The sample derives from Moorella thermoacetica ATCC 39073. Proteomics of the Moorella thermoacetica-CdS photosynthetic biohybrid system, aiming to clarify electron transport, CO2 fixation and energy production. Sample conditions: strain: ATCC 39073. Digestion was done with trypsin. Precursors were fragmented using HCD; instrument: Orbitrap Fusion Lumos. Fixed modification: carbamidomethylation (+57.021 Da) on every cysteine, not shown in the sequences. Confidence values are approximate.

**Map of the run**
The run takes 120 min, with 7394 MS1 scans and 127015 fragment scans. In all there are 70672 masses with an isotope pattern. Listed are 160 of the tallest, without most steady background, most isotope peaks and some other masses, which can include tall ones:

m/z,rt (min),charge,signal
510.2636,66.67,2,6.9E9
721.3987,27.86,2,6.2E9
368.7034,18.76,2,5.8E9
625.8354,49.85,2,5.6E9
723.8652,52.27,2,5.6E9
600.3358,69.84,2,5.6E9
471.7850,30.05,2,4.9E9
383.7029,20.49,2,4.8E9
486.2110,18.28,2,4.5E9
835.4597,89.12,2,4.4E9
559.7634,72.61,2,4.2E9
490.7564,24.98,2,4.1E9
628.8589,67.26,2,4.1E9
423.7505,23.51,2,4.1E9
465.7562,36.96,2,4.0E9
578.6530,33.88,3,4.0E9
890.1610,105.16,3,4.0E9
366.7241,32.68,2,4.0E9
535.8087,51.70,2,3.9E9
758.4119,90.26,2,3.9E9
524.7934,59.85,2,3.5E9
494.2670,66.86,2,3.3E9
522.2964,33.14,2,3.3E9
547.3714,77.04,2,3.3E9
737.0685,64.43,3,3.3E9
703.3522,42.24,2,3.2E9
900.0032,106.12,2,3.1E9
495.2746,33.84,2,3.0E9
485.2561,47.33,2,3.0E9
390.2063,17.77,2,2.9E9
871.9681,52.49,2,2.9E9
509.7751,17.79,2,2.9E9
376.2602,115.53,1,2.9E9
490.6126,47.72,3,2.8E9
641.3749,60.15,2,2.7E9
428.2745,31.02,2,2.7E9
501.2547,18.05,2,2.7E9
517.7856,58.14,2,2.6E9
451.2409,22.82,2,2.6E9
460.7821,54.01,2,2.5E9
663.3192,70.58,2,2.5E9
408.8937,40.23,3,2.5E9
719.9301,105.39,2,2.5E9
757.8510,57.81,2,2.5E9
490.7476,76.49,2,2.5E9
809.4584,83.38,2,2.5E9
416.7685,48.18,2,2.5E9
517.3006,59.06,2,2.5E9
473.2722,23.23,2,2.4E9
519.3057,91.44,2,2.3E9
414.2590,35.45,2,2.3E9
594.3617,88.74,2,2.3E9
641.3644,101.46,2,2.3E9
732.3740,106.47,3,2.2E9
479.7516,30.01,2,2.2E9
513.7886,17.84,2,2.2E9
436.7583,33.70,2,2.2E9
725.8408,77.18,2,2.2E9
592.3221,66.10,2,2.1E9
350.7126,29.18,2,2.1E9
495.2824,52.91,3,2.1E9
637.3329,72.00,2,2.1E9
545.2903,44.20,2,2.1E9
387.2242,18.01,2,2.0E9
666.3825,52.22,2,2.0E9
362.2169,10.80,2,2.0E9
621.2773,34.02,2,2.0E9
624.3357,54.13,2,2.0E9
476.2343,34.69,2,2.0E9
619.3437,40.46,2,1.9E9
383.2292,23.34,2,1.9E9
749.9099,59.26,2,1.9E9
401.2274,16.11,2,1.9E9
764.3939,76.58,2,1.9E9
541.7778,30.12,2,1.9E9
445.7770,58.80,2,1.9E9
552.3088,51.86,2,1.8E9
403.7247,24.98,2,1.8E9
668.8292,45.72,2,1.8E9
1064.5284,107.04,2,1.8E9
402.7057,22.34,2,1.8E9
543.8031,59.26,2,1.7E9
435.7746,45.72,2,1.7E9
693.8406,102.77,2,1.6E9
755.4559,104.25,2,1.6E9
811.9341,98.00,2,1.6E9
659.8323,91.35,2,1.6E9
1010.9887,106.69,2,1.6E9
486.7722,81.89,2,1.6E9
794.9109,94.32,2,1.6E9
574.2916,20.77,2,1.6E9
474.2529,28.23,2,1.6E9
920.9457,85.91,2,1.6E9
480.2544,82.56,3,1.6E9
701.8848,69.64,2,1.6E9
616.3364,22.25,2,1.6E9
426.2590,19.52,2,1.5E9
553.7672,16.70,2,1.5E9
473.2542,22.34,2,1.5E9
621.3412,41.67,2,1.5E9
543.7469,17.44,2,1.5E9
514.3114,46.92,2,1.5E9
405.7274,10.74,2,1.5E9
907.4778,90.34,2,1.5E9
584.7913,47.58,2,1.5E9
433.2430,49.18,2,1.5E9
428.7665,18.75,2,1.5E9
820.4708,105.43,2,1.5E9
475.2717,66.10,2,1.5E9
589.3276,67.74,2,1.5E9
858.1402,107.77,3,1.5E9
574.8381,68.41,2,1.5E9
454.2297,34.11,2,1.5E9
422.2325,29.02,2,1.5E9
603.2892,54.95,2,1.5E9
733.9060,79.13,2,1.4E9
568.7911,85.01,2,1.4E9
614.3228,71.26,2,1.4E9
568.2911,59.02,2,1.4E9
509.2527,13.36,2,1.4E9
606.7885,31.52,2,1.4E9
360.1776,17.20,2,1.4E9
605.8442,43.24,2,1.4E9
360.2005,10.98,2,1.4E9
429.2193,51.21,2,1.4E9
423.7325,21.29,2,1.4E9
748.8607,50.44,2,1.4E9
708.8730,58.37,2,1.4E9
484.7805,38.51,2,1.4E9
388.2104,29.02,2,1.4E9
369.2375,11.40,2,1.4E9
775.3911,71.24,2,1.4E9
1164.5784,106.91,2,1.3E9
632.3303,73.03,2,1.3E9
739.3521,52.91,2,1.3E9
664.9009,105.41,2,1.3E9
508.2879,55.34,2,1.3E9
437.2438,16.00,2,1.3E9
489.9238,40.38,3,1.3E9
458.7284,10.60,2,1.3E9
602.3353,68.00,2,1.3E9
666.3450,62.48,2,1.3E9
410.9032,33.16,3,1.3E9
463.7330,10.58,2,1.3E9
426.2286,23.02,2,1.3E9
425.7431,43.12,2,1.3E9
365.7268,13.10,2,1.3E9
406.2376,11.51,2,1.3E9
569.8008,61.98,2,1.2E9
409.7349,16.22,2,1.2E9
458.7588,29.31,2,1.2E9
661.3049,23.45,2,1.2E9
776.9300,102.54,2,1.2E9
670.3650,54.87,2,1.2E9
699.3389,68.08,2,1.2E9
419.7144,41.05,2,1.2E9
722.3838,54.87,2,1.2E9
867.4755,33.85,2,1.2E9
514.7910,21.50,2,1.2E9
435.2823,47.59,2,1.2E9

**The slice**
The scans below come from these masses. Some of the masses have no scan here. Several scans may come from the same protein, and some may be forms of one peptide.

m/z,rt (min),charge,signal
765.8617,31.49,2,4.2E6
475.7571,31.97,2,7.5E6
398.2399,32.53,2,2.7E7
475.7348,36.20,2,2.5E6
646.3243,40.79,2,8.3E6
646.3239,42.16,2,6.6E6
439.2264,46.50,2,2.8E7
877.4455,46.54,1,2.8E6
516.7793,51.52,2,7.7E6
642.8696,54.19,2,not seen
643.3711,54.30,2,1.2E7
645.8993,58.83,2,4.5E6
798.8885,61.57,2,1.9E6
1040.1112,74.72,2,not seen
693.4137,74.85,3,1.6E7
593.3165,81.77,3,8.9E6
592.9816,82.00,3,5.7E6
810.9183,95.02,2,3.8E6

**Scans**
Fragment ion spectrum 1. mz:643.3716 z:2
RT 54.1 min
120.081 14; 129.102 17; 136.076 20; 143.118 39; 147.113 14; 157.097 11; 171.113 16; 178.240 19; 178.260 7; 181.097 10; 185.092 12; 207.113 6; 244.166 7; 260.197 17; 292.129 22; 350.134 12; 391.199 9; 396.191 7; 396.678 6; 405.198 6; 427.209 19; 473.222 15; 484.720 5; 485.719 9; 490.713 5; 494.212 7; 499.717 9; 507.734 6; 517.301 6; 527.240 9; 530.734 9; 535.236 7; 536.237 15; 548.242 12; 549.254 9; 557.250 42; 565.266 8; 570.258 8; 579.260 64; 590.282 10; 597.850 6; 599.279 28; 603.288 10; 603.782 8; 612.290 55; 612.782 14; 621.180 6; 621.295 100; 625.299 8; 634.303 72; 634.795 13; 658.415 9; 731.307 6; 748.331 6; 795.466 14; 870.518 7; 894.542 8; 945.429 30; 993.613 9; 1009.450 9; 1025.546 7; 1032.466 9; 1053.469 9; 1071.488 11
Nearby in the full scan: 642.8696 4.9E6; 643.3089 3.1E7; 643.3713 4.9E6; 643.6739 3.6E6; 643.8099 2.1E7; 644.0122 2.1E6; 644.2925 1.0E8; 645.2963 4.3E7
Peak annotations: 147.113 y1 +K | 260.197 y2 +L | 658.415 y6 | 795.466 y7 +H | 894.542 y8 +V | 993.613 y9 +V | 292.129 b2 +YQ | 391.199 b3 +V | 1025.546 b9 | 129.102 y1-H2O | 136.076 imm Y
Match: YQVVHGIIDLK with an M+1 precursor
Match probability: 85%
Source protein: Copper amine oxidase-like protein (Moth_1228, Q2RJ47)

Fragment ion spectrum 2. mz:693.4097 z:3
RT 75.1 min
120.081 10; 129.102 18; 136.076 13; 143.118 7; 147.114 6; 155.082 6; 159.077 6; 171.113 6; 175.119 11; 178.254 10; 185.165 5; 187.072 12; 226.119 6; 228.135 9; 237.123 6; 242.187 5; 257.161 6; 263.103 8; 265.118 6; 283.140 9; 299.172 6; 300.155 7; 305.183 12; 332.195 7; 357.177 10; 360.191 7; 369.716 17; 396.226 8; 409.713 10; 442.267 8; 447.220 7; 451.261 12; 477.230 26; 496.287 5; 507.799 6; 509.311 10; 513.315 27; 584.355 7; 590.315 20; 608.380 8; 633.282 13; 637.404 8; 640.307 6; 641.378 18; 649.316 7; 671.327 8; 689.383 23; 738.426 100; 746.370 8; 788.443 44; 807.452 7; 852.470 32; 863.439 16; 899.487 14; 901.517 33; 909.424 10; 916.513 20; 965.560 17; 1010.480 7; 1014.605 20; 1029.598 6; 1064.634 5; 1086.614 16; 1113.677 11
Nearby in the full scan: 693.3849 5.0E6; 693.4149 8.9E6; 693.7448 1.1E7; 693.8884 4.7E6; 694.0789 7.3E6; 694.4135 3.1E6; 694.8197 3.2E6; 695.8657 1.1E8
Peak annotations: 175.119 y1 +R | 513.315 y5 | 257.161 y5++ | 584.355 y6 +A | 641.378 y7 +G | 738.426 y8 +P | 369.716 y8++ | 852.470 y9 +N | 965.560 y10 +L | 1064.634 y11 +V | 265.118 b2 +YT | 788.443 b7 | 901.517 b8 +I | 451.261 b8++ | 1014.605 b9 +L | 507.799 b9++ | 1113.677 b10 +V | 496.287 y5-NH3 | 360.191 b3-H2O | 237.123 a2 | 143.118 AV-CO internal | 155.082 PG internal | 171.113 AV internal | 226.119 PGA internal | 228.135 LN internal | 242.187 LK internal | 283.140 PGQ internal | 299.172 GQI internal | 396.226 PGQI internal | 509.311 PGQIL internal | 608.380 PGQILV internal | 136.076 imm Y
Match: YTLKPGQILVLNPGAPAAVR
Match probability: 99%
Source protein: Copper amine oxidase-like protein (Moth_1228, Q2RJ47)
Looks chimeric with: GELGLQVVIGDGTK (2+, m/z 693.38): 147.114 y1 | 187.072 b2 | 300.155 b3 | 305.183 y3 | 357.177 b4 | 477.230 y5 | 590.315 y6 | 689.383 y7 | 916.513 y9 | 1029.598 y10 | 1086.614 y11

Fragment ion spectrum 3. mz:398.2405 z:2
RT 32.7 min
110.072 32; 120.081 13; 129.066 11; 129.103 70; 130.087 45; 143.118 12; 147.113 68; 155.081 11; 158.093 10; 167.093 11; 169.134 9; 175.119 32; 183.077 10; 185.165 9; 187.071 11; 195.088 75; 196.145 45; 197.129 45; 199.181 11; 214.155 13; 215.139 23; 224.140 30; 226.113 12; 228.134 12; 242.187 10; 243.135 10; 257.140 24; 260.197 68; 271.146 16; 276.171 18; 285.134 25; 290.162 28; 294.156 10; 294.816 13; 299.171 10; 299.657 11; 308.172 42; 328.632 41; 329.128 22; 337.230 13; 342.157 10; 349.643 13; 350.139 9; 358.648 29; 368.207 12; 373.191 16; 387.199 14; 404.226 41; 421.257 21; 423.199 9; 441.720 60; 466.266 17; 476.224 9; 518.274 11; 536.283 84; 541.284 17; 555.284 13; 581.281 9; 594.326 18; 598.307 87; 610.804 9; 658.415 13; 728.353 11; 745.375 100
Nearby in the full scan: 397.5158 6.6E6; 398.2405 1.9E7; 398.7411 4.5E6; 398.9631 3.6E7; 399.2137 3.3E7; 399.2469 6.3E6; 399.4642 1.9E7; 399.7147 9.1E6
Peak annotations: 147.113 y1 +K | 260.197 y2 +L | 658.415 y6 | 195.088 b2 +HG | 308.172 b3 +I | 421.257 b4 +I | 536.283 b5 +D | 129.103 y1-H2O | 130.087 y1-NH3 | 242.187 y2-H2O | 290.162 b3-H2O | 518.274 b5-H2O | 167.093 a2 | 110.072 imm H
Match: HGIIDLK
Match probability: 75%
Other contenders: HGLLDLK [20%]
Mass alone cannot separate the I and L versions.
Source protein: Copper amine oxidase-like protein (Moth_1228, Q2RJ47)

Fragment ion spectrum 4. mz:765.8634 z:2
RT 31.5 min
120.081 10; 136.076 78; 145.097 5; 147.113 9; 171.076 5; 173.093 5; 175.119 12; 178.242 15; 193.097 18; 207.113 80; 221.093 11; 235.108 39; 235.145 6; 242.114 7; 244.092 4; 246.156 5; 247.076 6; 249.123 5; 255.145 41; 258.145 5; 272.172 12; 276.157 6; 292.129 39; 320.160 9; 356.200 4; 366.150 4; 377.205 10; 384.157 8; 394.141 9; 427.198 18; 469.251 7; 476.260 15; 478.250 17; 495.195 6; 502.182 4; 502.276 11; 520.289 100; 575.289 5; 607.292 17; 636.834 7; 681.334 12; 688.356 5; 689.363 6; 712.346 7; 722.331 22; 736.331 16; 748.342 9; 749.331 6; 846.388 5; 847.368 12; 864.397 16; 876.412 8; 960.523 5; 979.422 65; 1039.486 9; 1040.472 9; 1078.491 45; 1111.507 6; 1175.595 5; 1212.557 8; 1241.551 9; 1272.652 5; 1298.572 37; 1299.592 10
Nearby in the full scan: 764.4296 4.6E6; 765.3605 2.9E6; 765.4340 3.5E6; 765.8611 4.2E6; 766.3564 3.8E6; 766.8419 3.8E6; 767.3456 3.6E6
Peak annotations: 175.119 y1 +R | 575.289 y5 | 712.346 y6 +H | 173.093 b2 +TA | 320.160 b3 +F | 145.097 a2 | 120.081 imm F | 136.076 imm Y
Match: TAFTAYYHSQGQR with an M+1 precursor
Match probability: 30%
Source protein: Copper amine oxidase-like protein (Moth_1228, Q2RJ47), if the peptide is right

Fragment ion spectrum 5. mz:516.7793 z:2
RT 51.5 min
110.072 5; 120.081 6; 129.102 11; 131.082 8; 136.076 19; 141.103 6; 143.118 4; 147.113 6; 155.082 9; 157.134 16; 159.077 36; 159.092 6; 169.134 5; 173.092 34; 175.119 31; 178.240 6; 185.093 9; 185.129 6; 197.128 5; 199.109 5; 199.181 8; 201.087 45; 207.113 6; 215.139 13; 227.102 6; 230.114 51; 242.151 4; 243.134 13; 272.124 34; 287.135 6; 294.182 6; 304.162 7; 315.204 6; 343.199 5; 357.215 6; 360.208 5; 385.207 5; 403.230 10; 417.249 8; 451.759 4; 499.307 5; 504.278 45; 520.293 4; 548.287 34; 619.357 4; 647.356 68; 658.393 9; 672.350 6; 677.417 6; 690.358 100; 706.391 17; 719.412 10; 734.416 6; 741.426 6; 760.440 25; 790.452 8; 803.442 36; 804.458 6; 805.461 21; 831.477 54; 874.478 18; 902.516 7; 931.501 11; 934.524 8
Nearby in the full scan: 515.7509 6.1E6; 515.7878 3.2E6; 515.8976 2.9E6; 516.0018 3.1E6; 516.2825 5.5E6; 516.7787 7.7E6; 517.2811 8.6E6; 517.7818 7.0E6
Peak annotations: 175.119 y1 +R | 304.162 y2 +E | 403.230 y3 +V | 504.278 y4 +T | 690.358 y5 +W | 803.442 y6 +L | 874.478 y7 +A | 931.501 y8 +G | 159.077 b2 +TG | 230.114 b3 +A | 343.199 b4 +L | 287.135 y2-NH3 | 672.350 y5-H2O | 131.082 a2 | 315.204 a4 | 242.151 GAL internal | 159.092 imm W
Match: TGALWTVER
Match probability: 99%
Source protein: MscS Mechanosensitive ion channel (Moth_0082, Q2RMB8)
Looks chimeric with: AEAIVMLER (2+, m/z 516.28): 201.087 b2 | 272.124 b3 | 385.207 b4 | 417.249 y3 | 548.287 y4 | 647.356 y5 | 760.440 y6 | 831.477 y7

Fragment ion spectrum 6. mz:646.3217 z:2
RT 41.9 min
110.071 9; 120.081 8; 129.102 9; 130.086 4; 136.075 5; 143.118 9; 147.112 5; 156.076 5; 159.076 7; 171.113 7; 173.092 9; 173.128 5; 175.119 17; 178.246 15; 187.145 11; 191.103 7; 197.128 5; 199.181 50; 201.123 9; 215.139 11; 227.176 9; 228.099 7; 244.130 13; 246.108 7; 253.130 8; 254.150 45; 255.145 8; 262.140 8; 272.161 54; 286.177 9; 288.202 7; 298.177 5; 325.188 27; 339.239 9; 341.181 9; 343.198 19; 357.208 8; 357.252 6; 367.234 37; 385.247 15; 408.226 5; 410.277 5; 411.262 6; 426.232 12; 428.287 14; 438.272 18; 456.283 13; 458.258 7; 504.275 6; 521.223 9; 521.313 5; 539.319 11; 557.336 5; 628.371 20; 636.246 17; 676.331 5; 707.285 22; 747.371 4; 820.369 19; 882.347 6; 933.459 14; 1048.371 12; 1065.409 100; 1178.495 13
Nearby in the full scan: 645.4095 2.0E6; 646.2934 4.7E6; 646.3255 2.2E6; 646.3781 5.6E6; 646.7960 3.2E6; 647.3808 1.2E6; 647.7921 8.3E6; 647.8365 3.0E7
Peak annotations: 147.112 y1 +K | 262.140 y2 +D | 521.223 y5 +GSD | 636.246 y6 +D | 707.285 y7 +A | 820.369 y8 +L | 933.459 y9 +L | 159.076 b2 +TG | 246.108 b3 +S | 129.102 y1-H2O | 130.086 y1-NH3 | 244.130 y2-H2O | 228.099 b3-H2O | 341.181 b4-H2O
Match: TGSILLADGSDDK
Match probability: 99%
Source protein: Copper amine oxidase-like protein (Moth_1228, Q2RJ47)

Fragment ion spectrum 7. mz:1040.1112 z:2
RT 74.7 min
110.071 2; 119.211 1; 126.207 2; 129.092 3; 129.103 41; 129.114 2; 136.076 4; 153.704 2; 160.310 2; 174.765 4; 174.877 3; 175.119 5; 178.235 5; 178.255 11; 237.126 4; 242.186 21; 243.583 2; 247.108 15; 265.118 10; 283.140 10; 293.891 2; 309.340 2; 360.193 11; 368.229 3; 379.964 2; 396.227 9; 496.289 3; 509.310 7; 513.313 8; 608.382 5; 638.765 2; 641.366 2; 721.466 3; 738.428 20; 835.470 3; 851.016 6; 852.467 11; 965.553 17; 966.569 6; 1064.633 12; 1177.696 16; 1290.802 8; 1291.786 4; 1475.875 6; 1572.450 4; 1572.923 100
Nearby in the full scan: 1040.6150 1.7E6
Peak annotations: 175.119 y1 +R | 513.313 y5 | 641.366 y7 +GA | 738.428 y8 +P | 852.467 y9 +N | 965.553 y10 +L | 1064.633 y11 +V | 1177.696 y12 +L | 1290.802 y13 +I | 1475.875 y15 +GQ | 1572.923 y16 +P | 851.016 y17++ +K | 265.118 b2 +YT | 496.289 y5-NH3 | 247.108 b2-H2O | 360.193 b3-H2O | 237.126 a2 | 242.186 LK internal | 283.140 PGQ internal | 396.227 PGQI internal | 509.310 PGQIL internal | 608.382 PGQILV internal | 129.114 imm R | 136.076 imm Y
Match: YTLKPGQILVLNPGAPAAVR with an M+1 precursor
Match probability: 99%
Source protein: Copper amine oxidase-like protein (Moth_1228, Q2RJ47)

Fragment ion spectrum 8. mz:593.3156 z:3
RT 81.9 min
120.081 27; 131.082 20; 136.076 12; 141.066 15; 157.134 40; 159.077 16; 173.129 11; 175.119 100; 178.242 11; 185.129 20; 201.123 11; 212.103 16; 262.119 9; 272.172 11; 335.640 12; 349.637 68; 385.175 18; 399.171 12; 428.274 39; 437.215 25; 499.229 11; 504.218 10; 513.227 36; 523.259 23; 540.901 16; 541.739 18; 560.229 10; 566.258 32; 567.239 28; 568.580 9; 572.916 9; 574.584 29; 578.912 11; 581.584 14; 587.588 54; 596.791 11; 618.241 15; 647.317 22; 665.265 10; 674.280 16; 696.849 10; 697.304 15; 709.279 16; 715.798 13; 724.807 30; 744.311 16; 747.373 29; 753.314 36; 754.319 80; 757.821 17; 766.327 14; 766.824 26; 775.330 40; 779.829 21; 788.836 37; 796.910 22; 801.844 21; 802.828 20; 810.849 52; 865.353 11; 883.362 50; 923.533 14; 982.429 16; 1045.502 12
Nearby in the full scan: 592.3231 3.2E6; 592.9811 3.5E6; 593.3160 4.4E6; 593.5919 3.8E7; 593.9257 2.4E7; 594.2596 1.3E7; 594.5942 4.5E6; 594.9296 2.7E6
Peak annotations: 175.119 y1 +R | 428.274 y3 +PR | 1045.502 y8 | 523.259 y8++ | 596.791 y9++ +F | 647.317 y10++ +T | 696.849 y11++ +V | 747.373 y12++ +T | 796.910 y13++ +V | 185.129 b2 +AI | 157.134 a2 | 618.241 PFEED internal | 120.081 imm F
Match: AIVTVTFPFEEDPRR with an M+1 precursor
Match probability: 99%
Source protein: MscS Mechanosensitive ion channel (Moth_0082, Q2RMB8)

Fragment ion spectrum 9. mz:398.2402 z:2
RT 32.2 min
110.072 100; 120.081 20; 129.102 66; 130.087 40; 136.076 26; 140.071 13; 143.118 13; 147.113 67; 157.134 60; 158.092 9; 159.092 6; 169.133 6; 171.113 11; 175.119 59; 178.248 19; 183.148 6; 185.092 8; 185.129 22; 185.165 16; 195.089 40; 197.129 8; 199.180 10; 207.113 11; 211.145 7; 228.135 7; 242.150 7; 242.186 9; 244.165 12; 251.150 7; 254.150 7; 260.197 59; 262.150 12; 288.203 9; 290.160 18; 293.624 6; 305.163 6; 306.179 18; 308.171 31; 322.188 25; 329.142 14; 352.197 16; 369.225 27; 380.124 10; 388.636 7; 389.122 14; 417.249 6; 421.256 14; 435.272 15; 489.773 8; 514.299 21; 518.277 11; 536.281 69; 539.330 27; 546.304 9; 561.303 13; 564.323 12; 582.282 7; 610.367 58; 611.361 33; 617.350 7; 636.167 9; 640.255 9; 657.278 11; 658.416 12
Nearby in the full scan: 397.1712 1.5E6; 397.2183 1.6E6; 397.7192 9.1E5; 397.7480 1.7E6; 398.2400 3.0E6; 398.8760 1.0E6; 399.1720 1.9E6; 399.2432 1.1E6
Peak annotations: 147.113 y1 +K | 260.197 y2 +L | 658.416 y6 | 195.089 b2 +HG | 308.171 b3 +I | 421.256 b4 +I | 536.281 b5 +D | 129.102 y1-H2O | 130.087 y1-NH3 | 242.186 y2-H2O | 290.160 b3-H2O | 518.277 b5-H2O | 110.072 imm H
Match: HGIIDLK
Match probability: 75%
Other contenders: HGLLDLK [20%]
Mass alone cannot separate the I and L versions.
Source protein: Copper amine oxidase-like protein (Moth_1228, Q2RJ47)

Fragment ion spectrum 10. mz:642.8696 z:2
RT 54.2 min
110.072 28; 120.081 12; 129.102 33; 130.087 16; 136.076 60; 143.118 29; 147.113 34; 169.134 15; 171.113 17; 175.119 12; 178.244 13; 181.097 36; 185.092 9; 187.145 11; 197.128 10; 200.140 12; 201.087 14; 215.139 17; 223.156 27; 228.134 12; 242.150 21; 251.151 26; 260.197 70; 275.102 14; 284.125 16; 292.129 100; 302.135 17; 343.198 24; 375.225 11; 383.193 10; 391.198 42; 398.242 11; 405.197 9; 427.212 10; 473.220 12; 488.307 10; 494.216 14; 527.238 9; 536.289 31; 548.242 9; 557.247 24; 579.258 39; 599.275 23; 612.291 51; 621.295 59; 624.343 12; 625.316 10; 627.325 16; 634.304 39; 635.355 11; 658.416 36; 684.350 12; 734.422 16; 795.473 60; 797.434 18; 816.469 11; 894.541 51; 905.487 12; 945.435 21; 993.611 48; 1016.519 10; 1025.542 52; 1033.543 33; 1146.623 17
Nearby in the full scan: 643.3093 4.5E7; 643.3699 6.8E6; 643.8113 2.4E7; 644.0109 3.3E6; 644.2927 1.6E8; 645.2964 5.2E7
Peak annotations: 147.113 y1 +K | 260.197 y2 +L | 375.225 y3 +D | 488.307 y4 +I | 658.416 y6 +GI | 795.473 y7 +H | 398.242 y7++ | 894.541 y8 +V | 993.611 y9 +V | 292.129 b2 +YQ | 391.198 b3 +V | 627.325 b5 +VH | 684.350 b6 +G | 797.434 b7 +I | 1025.542 b9 +ID | 129.102 y1-H2O | 130.087 y1-NH3 | 275.102 b2-NH3 | 143.118 GI-CO internal | 171.113 GI internal | 200.140 QV-CO internal | 228.134 QV internal | 110.072 imm H | 136.076 imm Y
Match: YQVVHGIIDLK
Match probability: 99%
Source protein: Copper amine oxidase-like protein (Moth_1228, Q2RJ47)

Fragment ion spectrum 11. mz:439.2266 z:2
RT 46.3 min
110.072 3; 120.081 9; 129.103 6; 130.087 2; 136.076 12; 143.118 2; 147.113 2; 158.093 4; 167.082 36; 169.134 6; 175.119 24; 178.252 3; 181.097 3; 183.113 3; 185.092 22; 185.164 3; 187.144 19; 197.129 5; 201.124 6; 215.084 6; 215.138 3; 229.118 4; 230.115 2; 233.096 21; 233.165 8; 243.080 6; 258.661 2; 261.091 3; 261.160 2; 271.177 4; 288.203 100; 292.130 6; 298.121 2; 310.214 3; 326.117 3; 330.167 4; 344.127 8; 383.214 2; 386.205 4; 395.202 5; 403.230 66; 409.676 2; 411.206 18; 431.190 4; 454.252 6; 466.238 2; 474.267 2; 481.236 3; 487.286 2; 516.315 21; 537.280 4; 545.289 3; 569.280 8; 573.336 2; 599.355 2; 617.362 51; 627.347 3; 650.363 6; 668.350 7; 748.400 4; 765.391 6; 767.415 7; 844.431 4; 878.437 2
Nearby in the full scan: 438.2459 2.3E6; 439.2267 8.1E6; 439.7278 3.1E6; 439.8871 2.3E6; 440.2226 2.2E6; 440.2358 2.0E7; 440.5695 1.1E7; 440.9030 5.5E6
Peak annotations: 175.119 y1 +R | 288.203 y2 +L | 403.230 y3 +D | 516.315 y4 +I | 258.661 y4++ | 617.362 y5 +T | 748.400 y6 +M | 261.091 b2 +EM | 158.093 y1-NH3 | 271.177 y2-NH3 | 386.205 y3-NH3 | 599.355 y5-H2O | 243.080 b2-H2O | 344.127 b3-H2O | 233.096 a2 | 187.144 TI-CO internal | 197.129 TI-H2O internal | 201.124 ID-CO internal | 215.138 TI internal | 229.118 ID internal | 330.167 TID internal
Match: EMTIDLR
Match probability: 99%
Source protein: Copper amine oxidase-like protein (Moth_1228, Q2RJ47)

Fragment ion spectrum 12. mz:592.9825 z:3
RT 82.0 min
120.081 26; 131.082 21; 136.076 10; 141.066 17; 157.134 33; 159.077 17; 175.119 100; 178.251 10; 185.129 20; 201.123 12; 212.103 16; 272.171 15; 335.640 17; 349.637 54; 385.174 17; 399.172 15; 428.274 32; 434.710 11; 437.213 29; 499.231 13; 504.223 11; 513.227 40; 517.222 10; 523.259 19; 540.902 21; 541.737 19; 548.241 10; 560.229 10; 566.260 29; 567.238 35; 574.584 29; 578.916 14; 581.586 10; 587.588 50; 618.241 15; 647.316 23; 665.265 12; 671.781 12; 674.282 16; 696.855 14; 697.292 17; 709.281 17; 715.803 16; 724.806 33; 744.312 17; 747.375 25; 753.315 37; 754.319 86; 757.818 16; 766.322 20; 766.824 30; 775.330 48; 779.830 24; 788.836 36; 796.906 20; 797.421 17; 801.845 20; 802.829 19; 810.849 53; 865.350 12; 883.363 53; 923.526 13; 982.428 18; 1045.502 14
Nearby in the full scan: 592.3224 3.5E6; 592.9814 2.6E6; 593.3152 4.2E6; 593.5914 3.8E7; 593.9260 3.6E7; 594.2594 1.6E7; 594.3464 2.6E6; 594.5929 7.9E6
Peak annotations: 175.119 y1 +R | 428.274 y3 +PR | 1045.502 y8 | 523.259 y8++ | 647.316 y10++ +TF | 696.855 y11++ +V | 747.375 y12++ +T | 796.906 y13++ +V | 185.129 b2 +AI | 157.134 a2 | 618.241 PFEED internal | 120.081 imm F
Match: AIVTVTFPFEEDPRR
Match probability: 99%
Source protein: MscS Mechanosensitive ion channel (Moth_0082, Q2RMB8)

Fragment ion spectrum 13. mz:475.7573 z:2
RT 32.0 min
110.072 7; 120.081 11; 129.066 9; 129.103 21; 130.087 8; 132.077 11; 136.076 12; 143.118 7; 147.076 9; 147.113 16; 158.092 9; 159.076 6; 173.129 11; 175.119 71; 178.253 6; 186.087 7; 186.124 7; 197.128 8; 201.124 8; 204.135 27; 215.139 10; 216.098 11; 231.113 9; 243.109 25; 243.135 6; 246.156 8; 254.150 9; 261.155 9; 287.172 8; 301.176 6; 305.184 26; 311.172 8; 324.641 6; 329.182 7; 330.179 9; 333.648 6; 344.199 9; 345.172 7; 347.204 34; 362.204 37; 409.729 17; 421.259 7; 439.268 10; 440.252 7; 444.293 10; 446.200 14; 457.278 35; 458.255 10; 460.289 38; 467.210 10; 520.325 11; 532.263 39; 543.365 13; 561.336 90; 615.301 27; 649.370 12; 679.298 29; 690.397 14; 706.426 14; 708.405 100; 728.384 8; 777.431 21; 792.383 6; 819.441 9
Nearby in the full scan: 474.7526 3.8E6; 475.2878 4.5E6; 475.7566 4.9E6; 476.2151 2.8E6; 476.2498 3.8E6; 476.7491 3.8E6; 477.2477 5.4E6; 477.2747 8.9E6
Peak annotations: 175.119 y1 +R | 246.156 y2 +A | 347.204 y3 +T | 460.289 y4 +I | 561.336 y5 +T | 708.405 y6 +F | 243.109 b3 +GGQ | 158.092 y1-NH3 | 330.179 y3-NH3 | 690.397 y6-H2O | 819.441 y7-NH3 | 409.729 y7-H2O++ | 186.087 GQ internal | 197.128 TI-H2O internal | 215.139 TI internal | 120.081 imm F
Match: GGQFTITAR
Match probability: 99%
Source protein: MscS Mechanosensitive ion channel (Moth_0082, Q2RMB8)
Looks chimeric with: SSGAEVVFR (2+, m/z 476.25): 421.259 y3 | 520.325 y4 | 649.370 y5 | 777.431 y7

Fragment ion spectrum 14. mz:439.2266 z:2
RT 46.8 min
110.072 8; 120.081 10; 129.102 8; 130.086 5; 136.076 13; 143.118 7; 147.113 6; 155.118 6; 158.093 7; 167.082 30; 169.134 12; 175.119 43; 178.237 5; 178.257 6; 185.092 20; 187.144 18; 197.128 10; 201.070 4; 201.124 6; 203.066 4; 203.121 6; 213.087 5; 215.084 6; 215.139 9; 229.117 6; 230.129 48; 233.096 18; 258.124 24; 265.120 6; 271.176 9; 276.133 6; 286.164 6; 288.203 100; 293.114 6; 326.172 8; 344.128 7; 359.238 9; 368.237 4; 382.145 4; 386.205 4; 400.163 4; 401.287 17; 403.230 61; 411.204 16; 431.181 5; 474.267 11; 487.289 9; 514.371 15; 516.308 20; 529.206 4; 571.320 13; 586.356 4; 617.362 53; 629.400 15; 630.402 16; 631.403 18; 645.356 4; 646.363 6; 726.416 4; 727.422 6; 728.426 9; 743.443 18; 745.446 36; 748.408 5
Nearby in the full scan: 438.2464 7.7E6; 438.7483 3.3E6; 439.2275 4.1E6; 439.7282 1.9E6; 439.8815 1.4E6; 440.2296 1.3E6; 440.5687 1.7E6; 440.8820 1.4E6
The same precursor as scan 11 and at about the same time. Shared peaks include that scan's y1, y2, y3, y5 and y6.
Peak annotations: 175.119 y1 +R | 288.203 y2 +L | 403.230 y3 +D | 617.362 y5 +TI | 748.408 y6 +M | 158.093 y1-NH3 | 271.176 y2-NH3 | 386.205 y3-NH3 | 344.128 b3-H2O | 233.096 a2
Match: EMTIDLR
Match probability: 99%
Source protein: Copper amine oxidase-like protein (Moth_1228, Q2RJ47)
Looks chimeric with: FDHELTPDALR (3+, m/z 438.55): 359.238 y3 | 400.163 b3 | 474.267 y4 | 529.206 b4 | 571.320 y5

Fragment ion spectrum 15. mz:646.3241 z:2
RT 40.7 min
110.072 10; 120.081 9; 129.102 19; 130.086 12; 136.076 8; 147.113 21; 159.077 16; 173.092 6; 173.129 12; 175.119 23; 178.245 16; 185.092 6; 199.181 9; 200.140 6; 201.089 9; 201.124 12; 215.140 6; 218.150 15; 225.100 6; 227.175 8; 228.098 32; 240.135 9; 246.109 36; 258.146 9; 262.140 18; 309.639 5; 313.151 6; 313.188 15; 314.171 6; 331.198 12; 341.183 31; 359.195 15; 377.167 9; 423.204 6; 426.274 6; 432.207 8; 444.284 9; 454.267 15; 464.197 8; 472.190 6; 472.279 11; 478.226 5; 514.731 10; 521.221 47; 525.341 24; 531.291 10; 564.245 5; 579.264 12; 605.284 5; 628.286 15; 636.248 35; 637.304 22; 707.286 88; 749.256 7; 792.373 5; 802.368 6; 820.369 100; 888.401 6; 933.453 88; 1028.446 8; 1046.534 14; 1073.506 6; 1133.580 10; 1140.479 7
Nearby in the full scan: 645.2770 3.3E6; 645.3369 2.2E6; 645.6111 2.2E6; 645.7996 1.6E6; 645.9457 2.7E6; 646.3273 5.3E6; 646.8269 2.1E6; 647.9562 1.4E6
The same precursor as scan 6. Shared peaks include scan 6's b3, y1, y2, y5, y6, y7, y8 and y9.
Peak annotations: 147.113 y1 +K | 262.140 y2 +D | 377.167 y3 +D | 464.197 y4 +S | 521.221 y5 +G | 636.248 y6 +D | 707.286 y7 +A | 820.369 y8 +L | 933.453 y9 +L | 1046.534 y10 +I | 1133.580 y11 +S | 159.077 b2 +TG | 246.109 b3 +S | 359.195 b4 +I | 472.279 b5 +L | 129.102 y1-H2O | 130.086 y1-NH3 | 228.098 b3-H2O | 341.183 b4-H2O | 454.267 b5-H2O | 331.198 a4 | 444.284 a5 | 173.129 SI-CO internal | 199.181 IL-CO internal | 201.124 SI internal | 227.175 IL internal | 240.135 GSI-H2O internal | 258.146 GSI internal
Match: TGSILLADGSDDK
Match probability: 99%
Source protein: Copper amine oxidase-like protein (Moth_1228, Q2RJ47)

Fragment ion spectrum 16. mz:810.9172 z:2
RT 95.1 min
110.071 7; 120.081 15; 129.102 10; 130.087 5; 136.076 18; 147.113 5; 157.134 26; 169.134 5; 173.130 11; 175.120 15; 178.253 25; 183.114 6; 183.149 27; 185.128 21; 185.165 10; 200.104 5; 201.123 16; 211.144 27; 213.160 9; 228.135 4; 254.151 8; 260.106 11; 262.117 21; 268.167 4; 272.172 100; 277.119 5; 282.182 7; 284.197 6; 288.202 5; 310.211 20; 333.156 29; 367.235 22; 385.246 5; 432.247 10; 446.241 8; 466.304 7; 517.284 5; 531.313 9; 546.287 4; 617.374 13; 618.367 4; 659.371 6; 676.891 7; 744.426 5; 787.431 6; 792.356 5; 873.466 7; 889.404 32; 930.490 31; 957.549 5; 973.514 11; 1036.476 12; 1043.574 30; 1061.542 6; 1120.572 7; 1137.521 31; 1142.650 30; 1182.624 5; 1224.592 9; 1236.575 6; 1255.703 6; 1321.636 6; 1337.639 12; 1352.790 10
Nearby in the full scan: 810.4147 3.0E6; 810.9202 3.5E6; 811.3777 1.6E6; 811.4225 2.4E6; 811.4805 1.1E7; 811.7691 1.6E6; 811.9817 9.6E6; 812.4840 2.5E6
Relative to scan 12, this peptide measures about 156.11 Da lighter. The peaks in common include that scan's b2 and y1. Shifted by that mass: scan 12's y3 to 272.172 (y2 here), y8 to 889.404 (y7 here).
Peak annotations: 175.120 y1 +R | 272.172 y2 +P | 792.356 y6 | 889.404 y7 +P | 1036.476 y8 +F | 1137.521 y9 +T | 1337.639 y11 +TV | 185.128 b2 +AI | 284.197 b3 +V | 385.246 b4 +T | 367.235 b4-H2O | 466.304 b5-H2O | 157.134 a2 | 120.081 imm F
Match: AIVTVTFPFEEDPR
Match probability: 99%
Source protein: MscS Mechanosensitive ion channel (Moth_0082, Q2RMB8)

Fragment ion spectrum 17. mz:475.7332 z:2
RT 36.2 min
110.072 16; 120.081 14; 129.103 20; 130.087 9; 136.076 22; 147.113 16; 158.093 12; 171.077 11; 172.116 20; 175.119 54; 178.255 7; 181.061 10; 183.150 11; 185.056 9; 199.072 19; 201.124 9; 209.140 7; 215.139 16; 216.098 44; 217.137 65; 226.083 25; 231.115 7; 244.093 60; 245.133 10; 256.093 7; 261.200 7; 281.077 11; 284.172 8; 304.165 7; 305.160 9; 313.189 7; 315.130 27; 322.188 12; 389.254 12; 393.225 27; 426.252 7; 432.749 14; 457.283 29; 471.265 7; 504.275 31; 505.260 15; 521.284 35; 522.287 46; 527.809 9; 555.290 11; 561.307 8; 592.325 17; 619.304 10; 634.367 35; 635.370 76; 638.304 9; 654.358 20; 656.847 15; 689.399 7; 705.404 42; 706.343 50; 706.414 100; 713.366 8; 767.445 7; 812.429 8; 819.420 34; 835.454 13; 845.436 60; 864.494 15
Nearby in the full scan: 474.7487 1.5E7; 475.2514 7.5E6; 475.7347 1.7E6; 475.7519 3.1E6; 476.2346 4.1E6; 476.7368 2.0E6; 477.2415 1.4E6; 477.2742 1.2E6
Peak annotations: 175.119 y1 +R | 389.254 y3 +LT | 504.275 y4 +D | 619.304 y5 +D | 706.343 y6 +S | 819.420 y7 +L | 245.133 b2 +ML | 158.093 y1-NH3 | 217.137 a2 | 304.165 a3
Match: MLSDDLTR
Match probability: 95%
Source protein: MscS Mechanosensitive ion channel (Moth_0082, Q2RMB8)
Looks chimeric with: NEALQAFR (2+, m/z 474.75): 244.093 b2 | 315.130 b3 | 322.188 y2 | 393.225 y3 | 521.284 y4 | 634.367 y5 | 705.404 y6

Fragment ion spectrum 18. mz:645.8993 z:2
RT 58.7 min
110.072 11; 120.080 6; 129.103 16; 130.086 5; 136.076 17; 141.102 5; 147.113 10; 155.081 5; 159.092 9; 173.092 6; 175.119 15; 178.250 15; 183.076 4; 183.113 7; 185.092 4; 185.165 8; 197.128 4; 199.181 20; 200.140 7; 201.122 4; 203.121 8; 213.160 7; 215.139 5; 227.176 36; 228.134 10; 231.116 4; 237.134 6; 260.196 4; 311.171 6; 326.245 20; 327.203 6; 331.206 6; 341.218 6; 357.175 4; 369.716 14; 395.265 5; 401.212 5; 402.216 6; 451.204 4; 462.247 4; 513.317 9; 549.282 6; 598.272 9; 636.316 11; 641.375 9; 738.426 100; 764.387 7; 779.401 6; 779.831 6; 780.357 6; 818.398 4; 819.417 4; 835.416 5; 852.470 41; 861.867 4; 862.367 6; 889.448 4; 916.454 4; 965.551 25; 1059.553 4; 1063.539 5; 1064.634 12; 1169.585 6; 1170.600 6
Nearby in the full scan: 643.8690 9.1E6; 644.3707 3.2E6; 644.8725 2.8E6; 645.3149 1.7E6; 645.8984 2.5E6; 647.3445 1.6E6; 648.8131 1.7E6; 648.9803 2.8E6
Relative to scan 2, this peptide measures about 787.42 Da lighter. Recurring here: that scan's y1, y5, y7, y8, y8++, y9 and y10. Moved by the same mass: scan 2's b9 to 227.176 (b2 here), b10 to 326.245 (b3 here).
Peak annotations: 175.119 y1 +R | 513.317 y5 | 641.375 y7 +GA | 738.426 y8 +P | 369.716 y8++ | 852.470 y9 +N | 965.551 y10 +L | 227.176 b2 +IL | 326.245 b3 +V | 199.181 a2 | 155.081 PG internal | 185.165 LV-CO internal | 200.140 LN-CO internal | 213.160 LV internal | 228.134 LN internal | 311.171 APAA internal | 327.203 VLN internal
Match: ILVLNPGAPAAVR
Match probability: 99%
Source protein: Copper amine oxidase-like protein (Moth_1228, Q2RJ47)

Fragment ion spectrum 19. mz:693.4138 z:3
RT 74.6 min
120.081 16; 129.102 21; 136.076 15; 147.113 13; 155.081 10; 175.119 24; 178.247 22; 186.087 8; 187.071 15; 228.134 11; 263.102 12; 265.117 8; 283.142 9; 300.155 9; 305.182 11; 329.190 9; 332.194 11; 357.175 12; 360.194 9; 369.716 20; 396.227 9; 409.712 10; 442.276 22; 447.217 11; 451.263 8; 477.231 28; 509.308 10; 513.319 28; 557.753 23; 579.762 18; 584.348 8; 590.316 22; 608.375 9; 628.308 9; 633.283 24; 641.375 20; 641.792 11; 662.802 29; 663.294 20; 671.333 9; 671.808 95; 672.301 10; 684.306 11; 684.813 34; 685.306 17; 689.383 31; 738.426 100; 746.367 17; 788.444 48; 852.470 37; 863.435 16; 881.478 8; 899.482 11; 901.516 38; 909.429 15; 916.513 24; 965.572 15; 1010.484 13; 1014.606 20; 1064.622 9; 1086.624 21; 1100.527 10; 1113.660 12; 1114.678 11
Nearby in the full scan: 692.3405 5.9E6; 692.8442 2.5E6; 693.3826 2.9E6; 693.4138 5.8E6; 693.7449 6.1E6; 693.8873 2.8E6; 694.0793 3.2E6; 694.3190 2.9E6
Same precursor as scan 2. Shared peaks include that scan's y5, y6, y7, y8, y8++, y9, y10 and y11.
Peak annotations: 175.119 y1 +R | 513.319 y5 | 584.348 y6 +A | 641.375 y7 +G | 738.426 y8 +P | 369.716 y8++ | 852.470 y9 +N | 965.572 y10 +L | 1064.622 y11 +V | 265.117 b2 +YT | 788.444 b7 | 901.516 b8 +I | 451.263 b8++ | 1014.606 b9 +L | 1113.660 b10 +V | 360.194 b3-H2O | 283.142 PGQ internal | 396.227 PGQI internal | 509.308 PGQIL internal | 608.375 PGQILV internal | 136.076 imm Y
Match: YTLKPGQILVLNPGAPAAVR
Match probability: 90%
Source protein: Copper amine oxidase-like protein (Moth_1228, Q2RJ47)
Looks chimeric with: GELGLQVVIGDGTK (2+, m/z 693.38): 147.113 y1 | 187.071 b2 | 300.155 b3 | 305.182 y3 | 357.175 b4 | 477.231 y5 | 590.316 y6 | 689.383 y7 | 916.513 y9 | 1086.624 y11

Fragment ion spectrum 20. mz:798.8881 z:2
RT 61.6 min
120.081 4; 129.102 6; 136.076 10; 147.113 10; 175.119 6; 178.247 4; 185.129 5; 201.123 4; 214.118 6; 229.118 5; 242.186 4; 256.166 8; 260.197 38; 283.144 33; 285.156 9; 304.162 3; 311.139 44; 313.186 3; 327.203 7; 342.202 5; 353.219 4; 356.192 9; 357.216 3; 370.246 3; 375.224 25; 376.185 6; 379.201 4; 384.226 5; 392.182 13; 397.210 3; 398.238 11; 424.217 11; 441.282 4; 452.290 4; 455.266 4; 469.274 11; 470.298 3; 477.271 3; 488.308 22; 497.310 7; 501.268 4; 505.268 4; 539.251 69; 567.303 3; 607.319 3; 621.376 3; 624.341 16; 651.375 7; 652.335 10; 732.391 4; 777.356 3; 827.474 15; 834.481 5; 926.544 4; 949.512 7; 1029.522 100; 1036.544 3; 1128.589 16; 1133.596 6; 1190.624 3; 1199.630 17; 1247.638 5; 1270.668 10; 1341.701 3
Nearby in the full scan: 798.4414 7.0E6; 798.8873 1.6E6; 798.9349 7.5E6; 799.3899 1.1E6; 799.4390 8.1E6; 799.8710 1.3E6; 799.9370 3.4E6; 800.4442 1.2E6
Peak annotations: 175.119 y1 +R | 621.376 y5 | 834.481 y7 +NV | 949.512 y8 +N[Deamidated] | 1036.544 y9 +S | 1133.596 y10 +P | 567.303 y10++ | 1190.624 y11 +G | 1247.638 y12 +G | 441.282 y4-NH3 | 136.076 imm Y
Match: EGYGGPSN[Deamidated]NVYLVAR
Match probability: 85%
Source protein: Copper amine oxidase-like protein (Moth_1228, Q2RJ47)

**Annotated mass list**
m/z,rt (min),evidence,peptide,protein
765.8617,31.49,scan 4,TAFTAYYHSQGQR with an M+1 precursor (only a guess),"Copper amine oxidase-like protein (Q2RJ47), if the peptide is right"
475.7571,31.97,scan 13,GGQFTITAR,MscS Mechanosensitive ion channel (Q2RMB8)
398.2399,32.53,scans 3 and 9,HGIIDLK (I or L uncertain),Copper amine oxidase-like protein (Q2RJ47)
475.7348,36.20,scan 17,MLSDDLTR,MscS Mechanosensitive ion channel (Q2RMB8)
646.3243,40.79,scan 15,TGSILLADGSDDK,Copper amine oxidase-like protein (Q2RJ47)
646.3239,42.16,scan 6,TGSILLADGSDDK,Copper amine oxidase-like protein (Q2RJ47)
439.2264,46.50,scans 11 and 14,EMTIDLR,Copper amine oxidase-like protein (Q2RJ47)
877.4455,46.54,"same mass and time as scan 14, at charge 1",EMTIDLR,Copper amine oxidase-like protein (Q2RJ47)
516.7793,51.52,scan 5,TGALWTVER,MscS Mechanosensitive ion channel (Q2RMB8)
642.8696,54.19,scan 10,YQVVHGIIDLK,Copper amine oxidase-like protein (Q2RJ47)
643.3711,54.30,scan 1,YQVVHGIIDLK with an M+1 precursor,Copper amine oxidase-like protein (Q2RJ47)
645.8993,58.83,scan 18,ILVLNPGAPAAVR,Copper amine oxidase-like protein (Q2RJ47)
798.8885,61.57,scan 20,EGYGGPSN[Deamidated]NVYLVAR,Copper amine oxidase-like protein (Q2RJ47)
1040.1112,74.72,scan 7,YTLKPGQILVLNPGAPAAVR with an M+1 precursor,Copper amine oxidase-like protein (Q2RJ47)
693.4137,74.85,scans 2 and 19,YTLKPGQILVLNPGAPAAVR,Copper amine oxidase-like protein (Q2RJ47)
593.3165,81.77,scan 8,AIVTVTFPFEEDPRR with an M+1 precursor,MscS Mechanosensitive ion channel (Q2RMB8)
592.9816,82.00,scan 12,AIVTVTFPFEEDPRR,MscS Mechanosensitive ion channel (Q2RMB8)
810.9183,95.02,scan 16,AIVTVTFPFEEDPR,MscS Mechanosensitive ion channel (Q2RMB8)

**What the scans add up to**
- Scans 1, 2, 3, 6, 7, 9, 10, 11, 14, 15, 18, 19 and 20: 7 peptides of Copper amine oxidase-like protein (Moth_1228, Q2RJ47). These scans cover residues 333-347, 362-392, 437-443 and 447-459 of its 559 residues. Scan 4 may belong here too.
- Scans 5, 8, 12, 13, 16 and 17: 5 peptides of MscS Mechanosensitive ion channel (Moth_0082, Q2RMB8). These scans cover residues 1-8, 180-194, 241-249 and 252-260 of its 303 residues.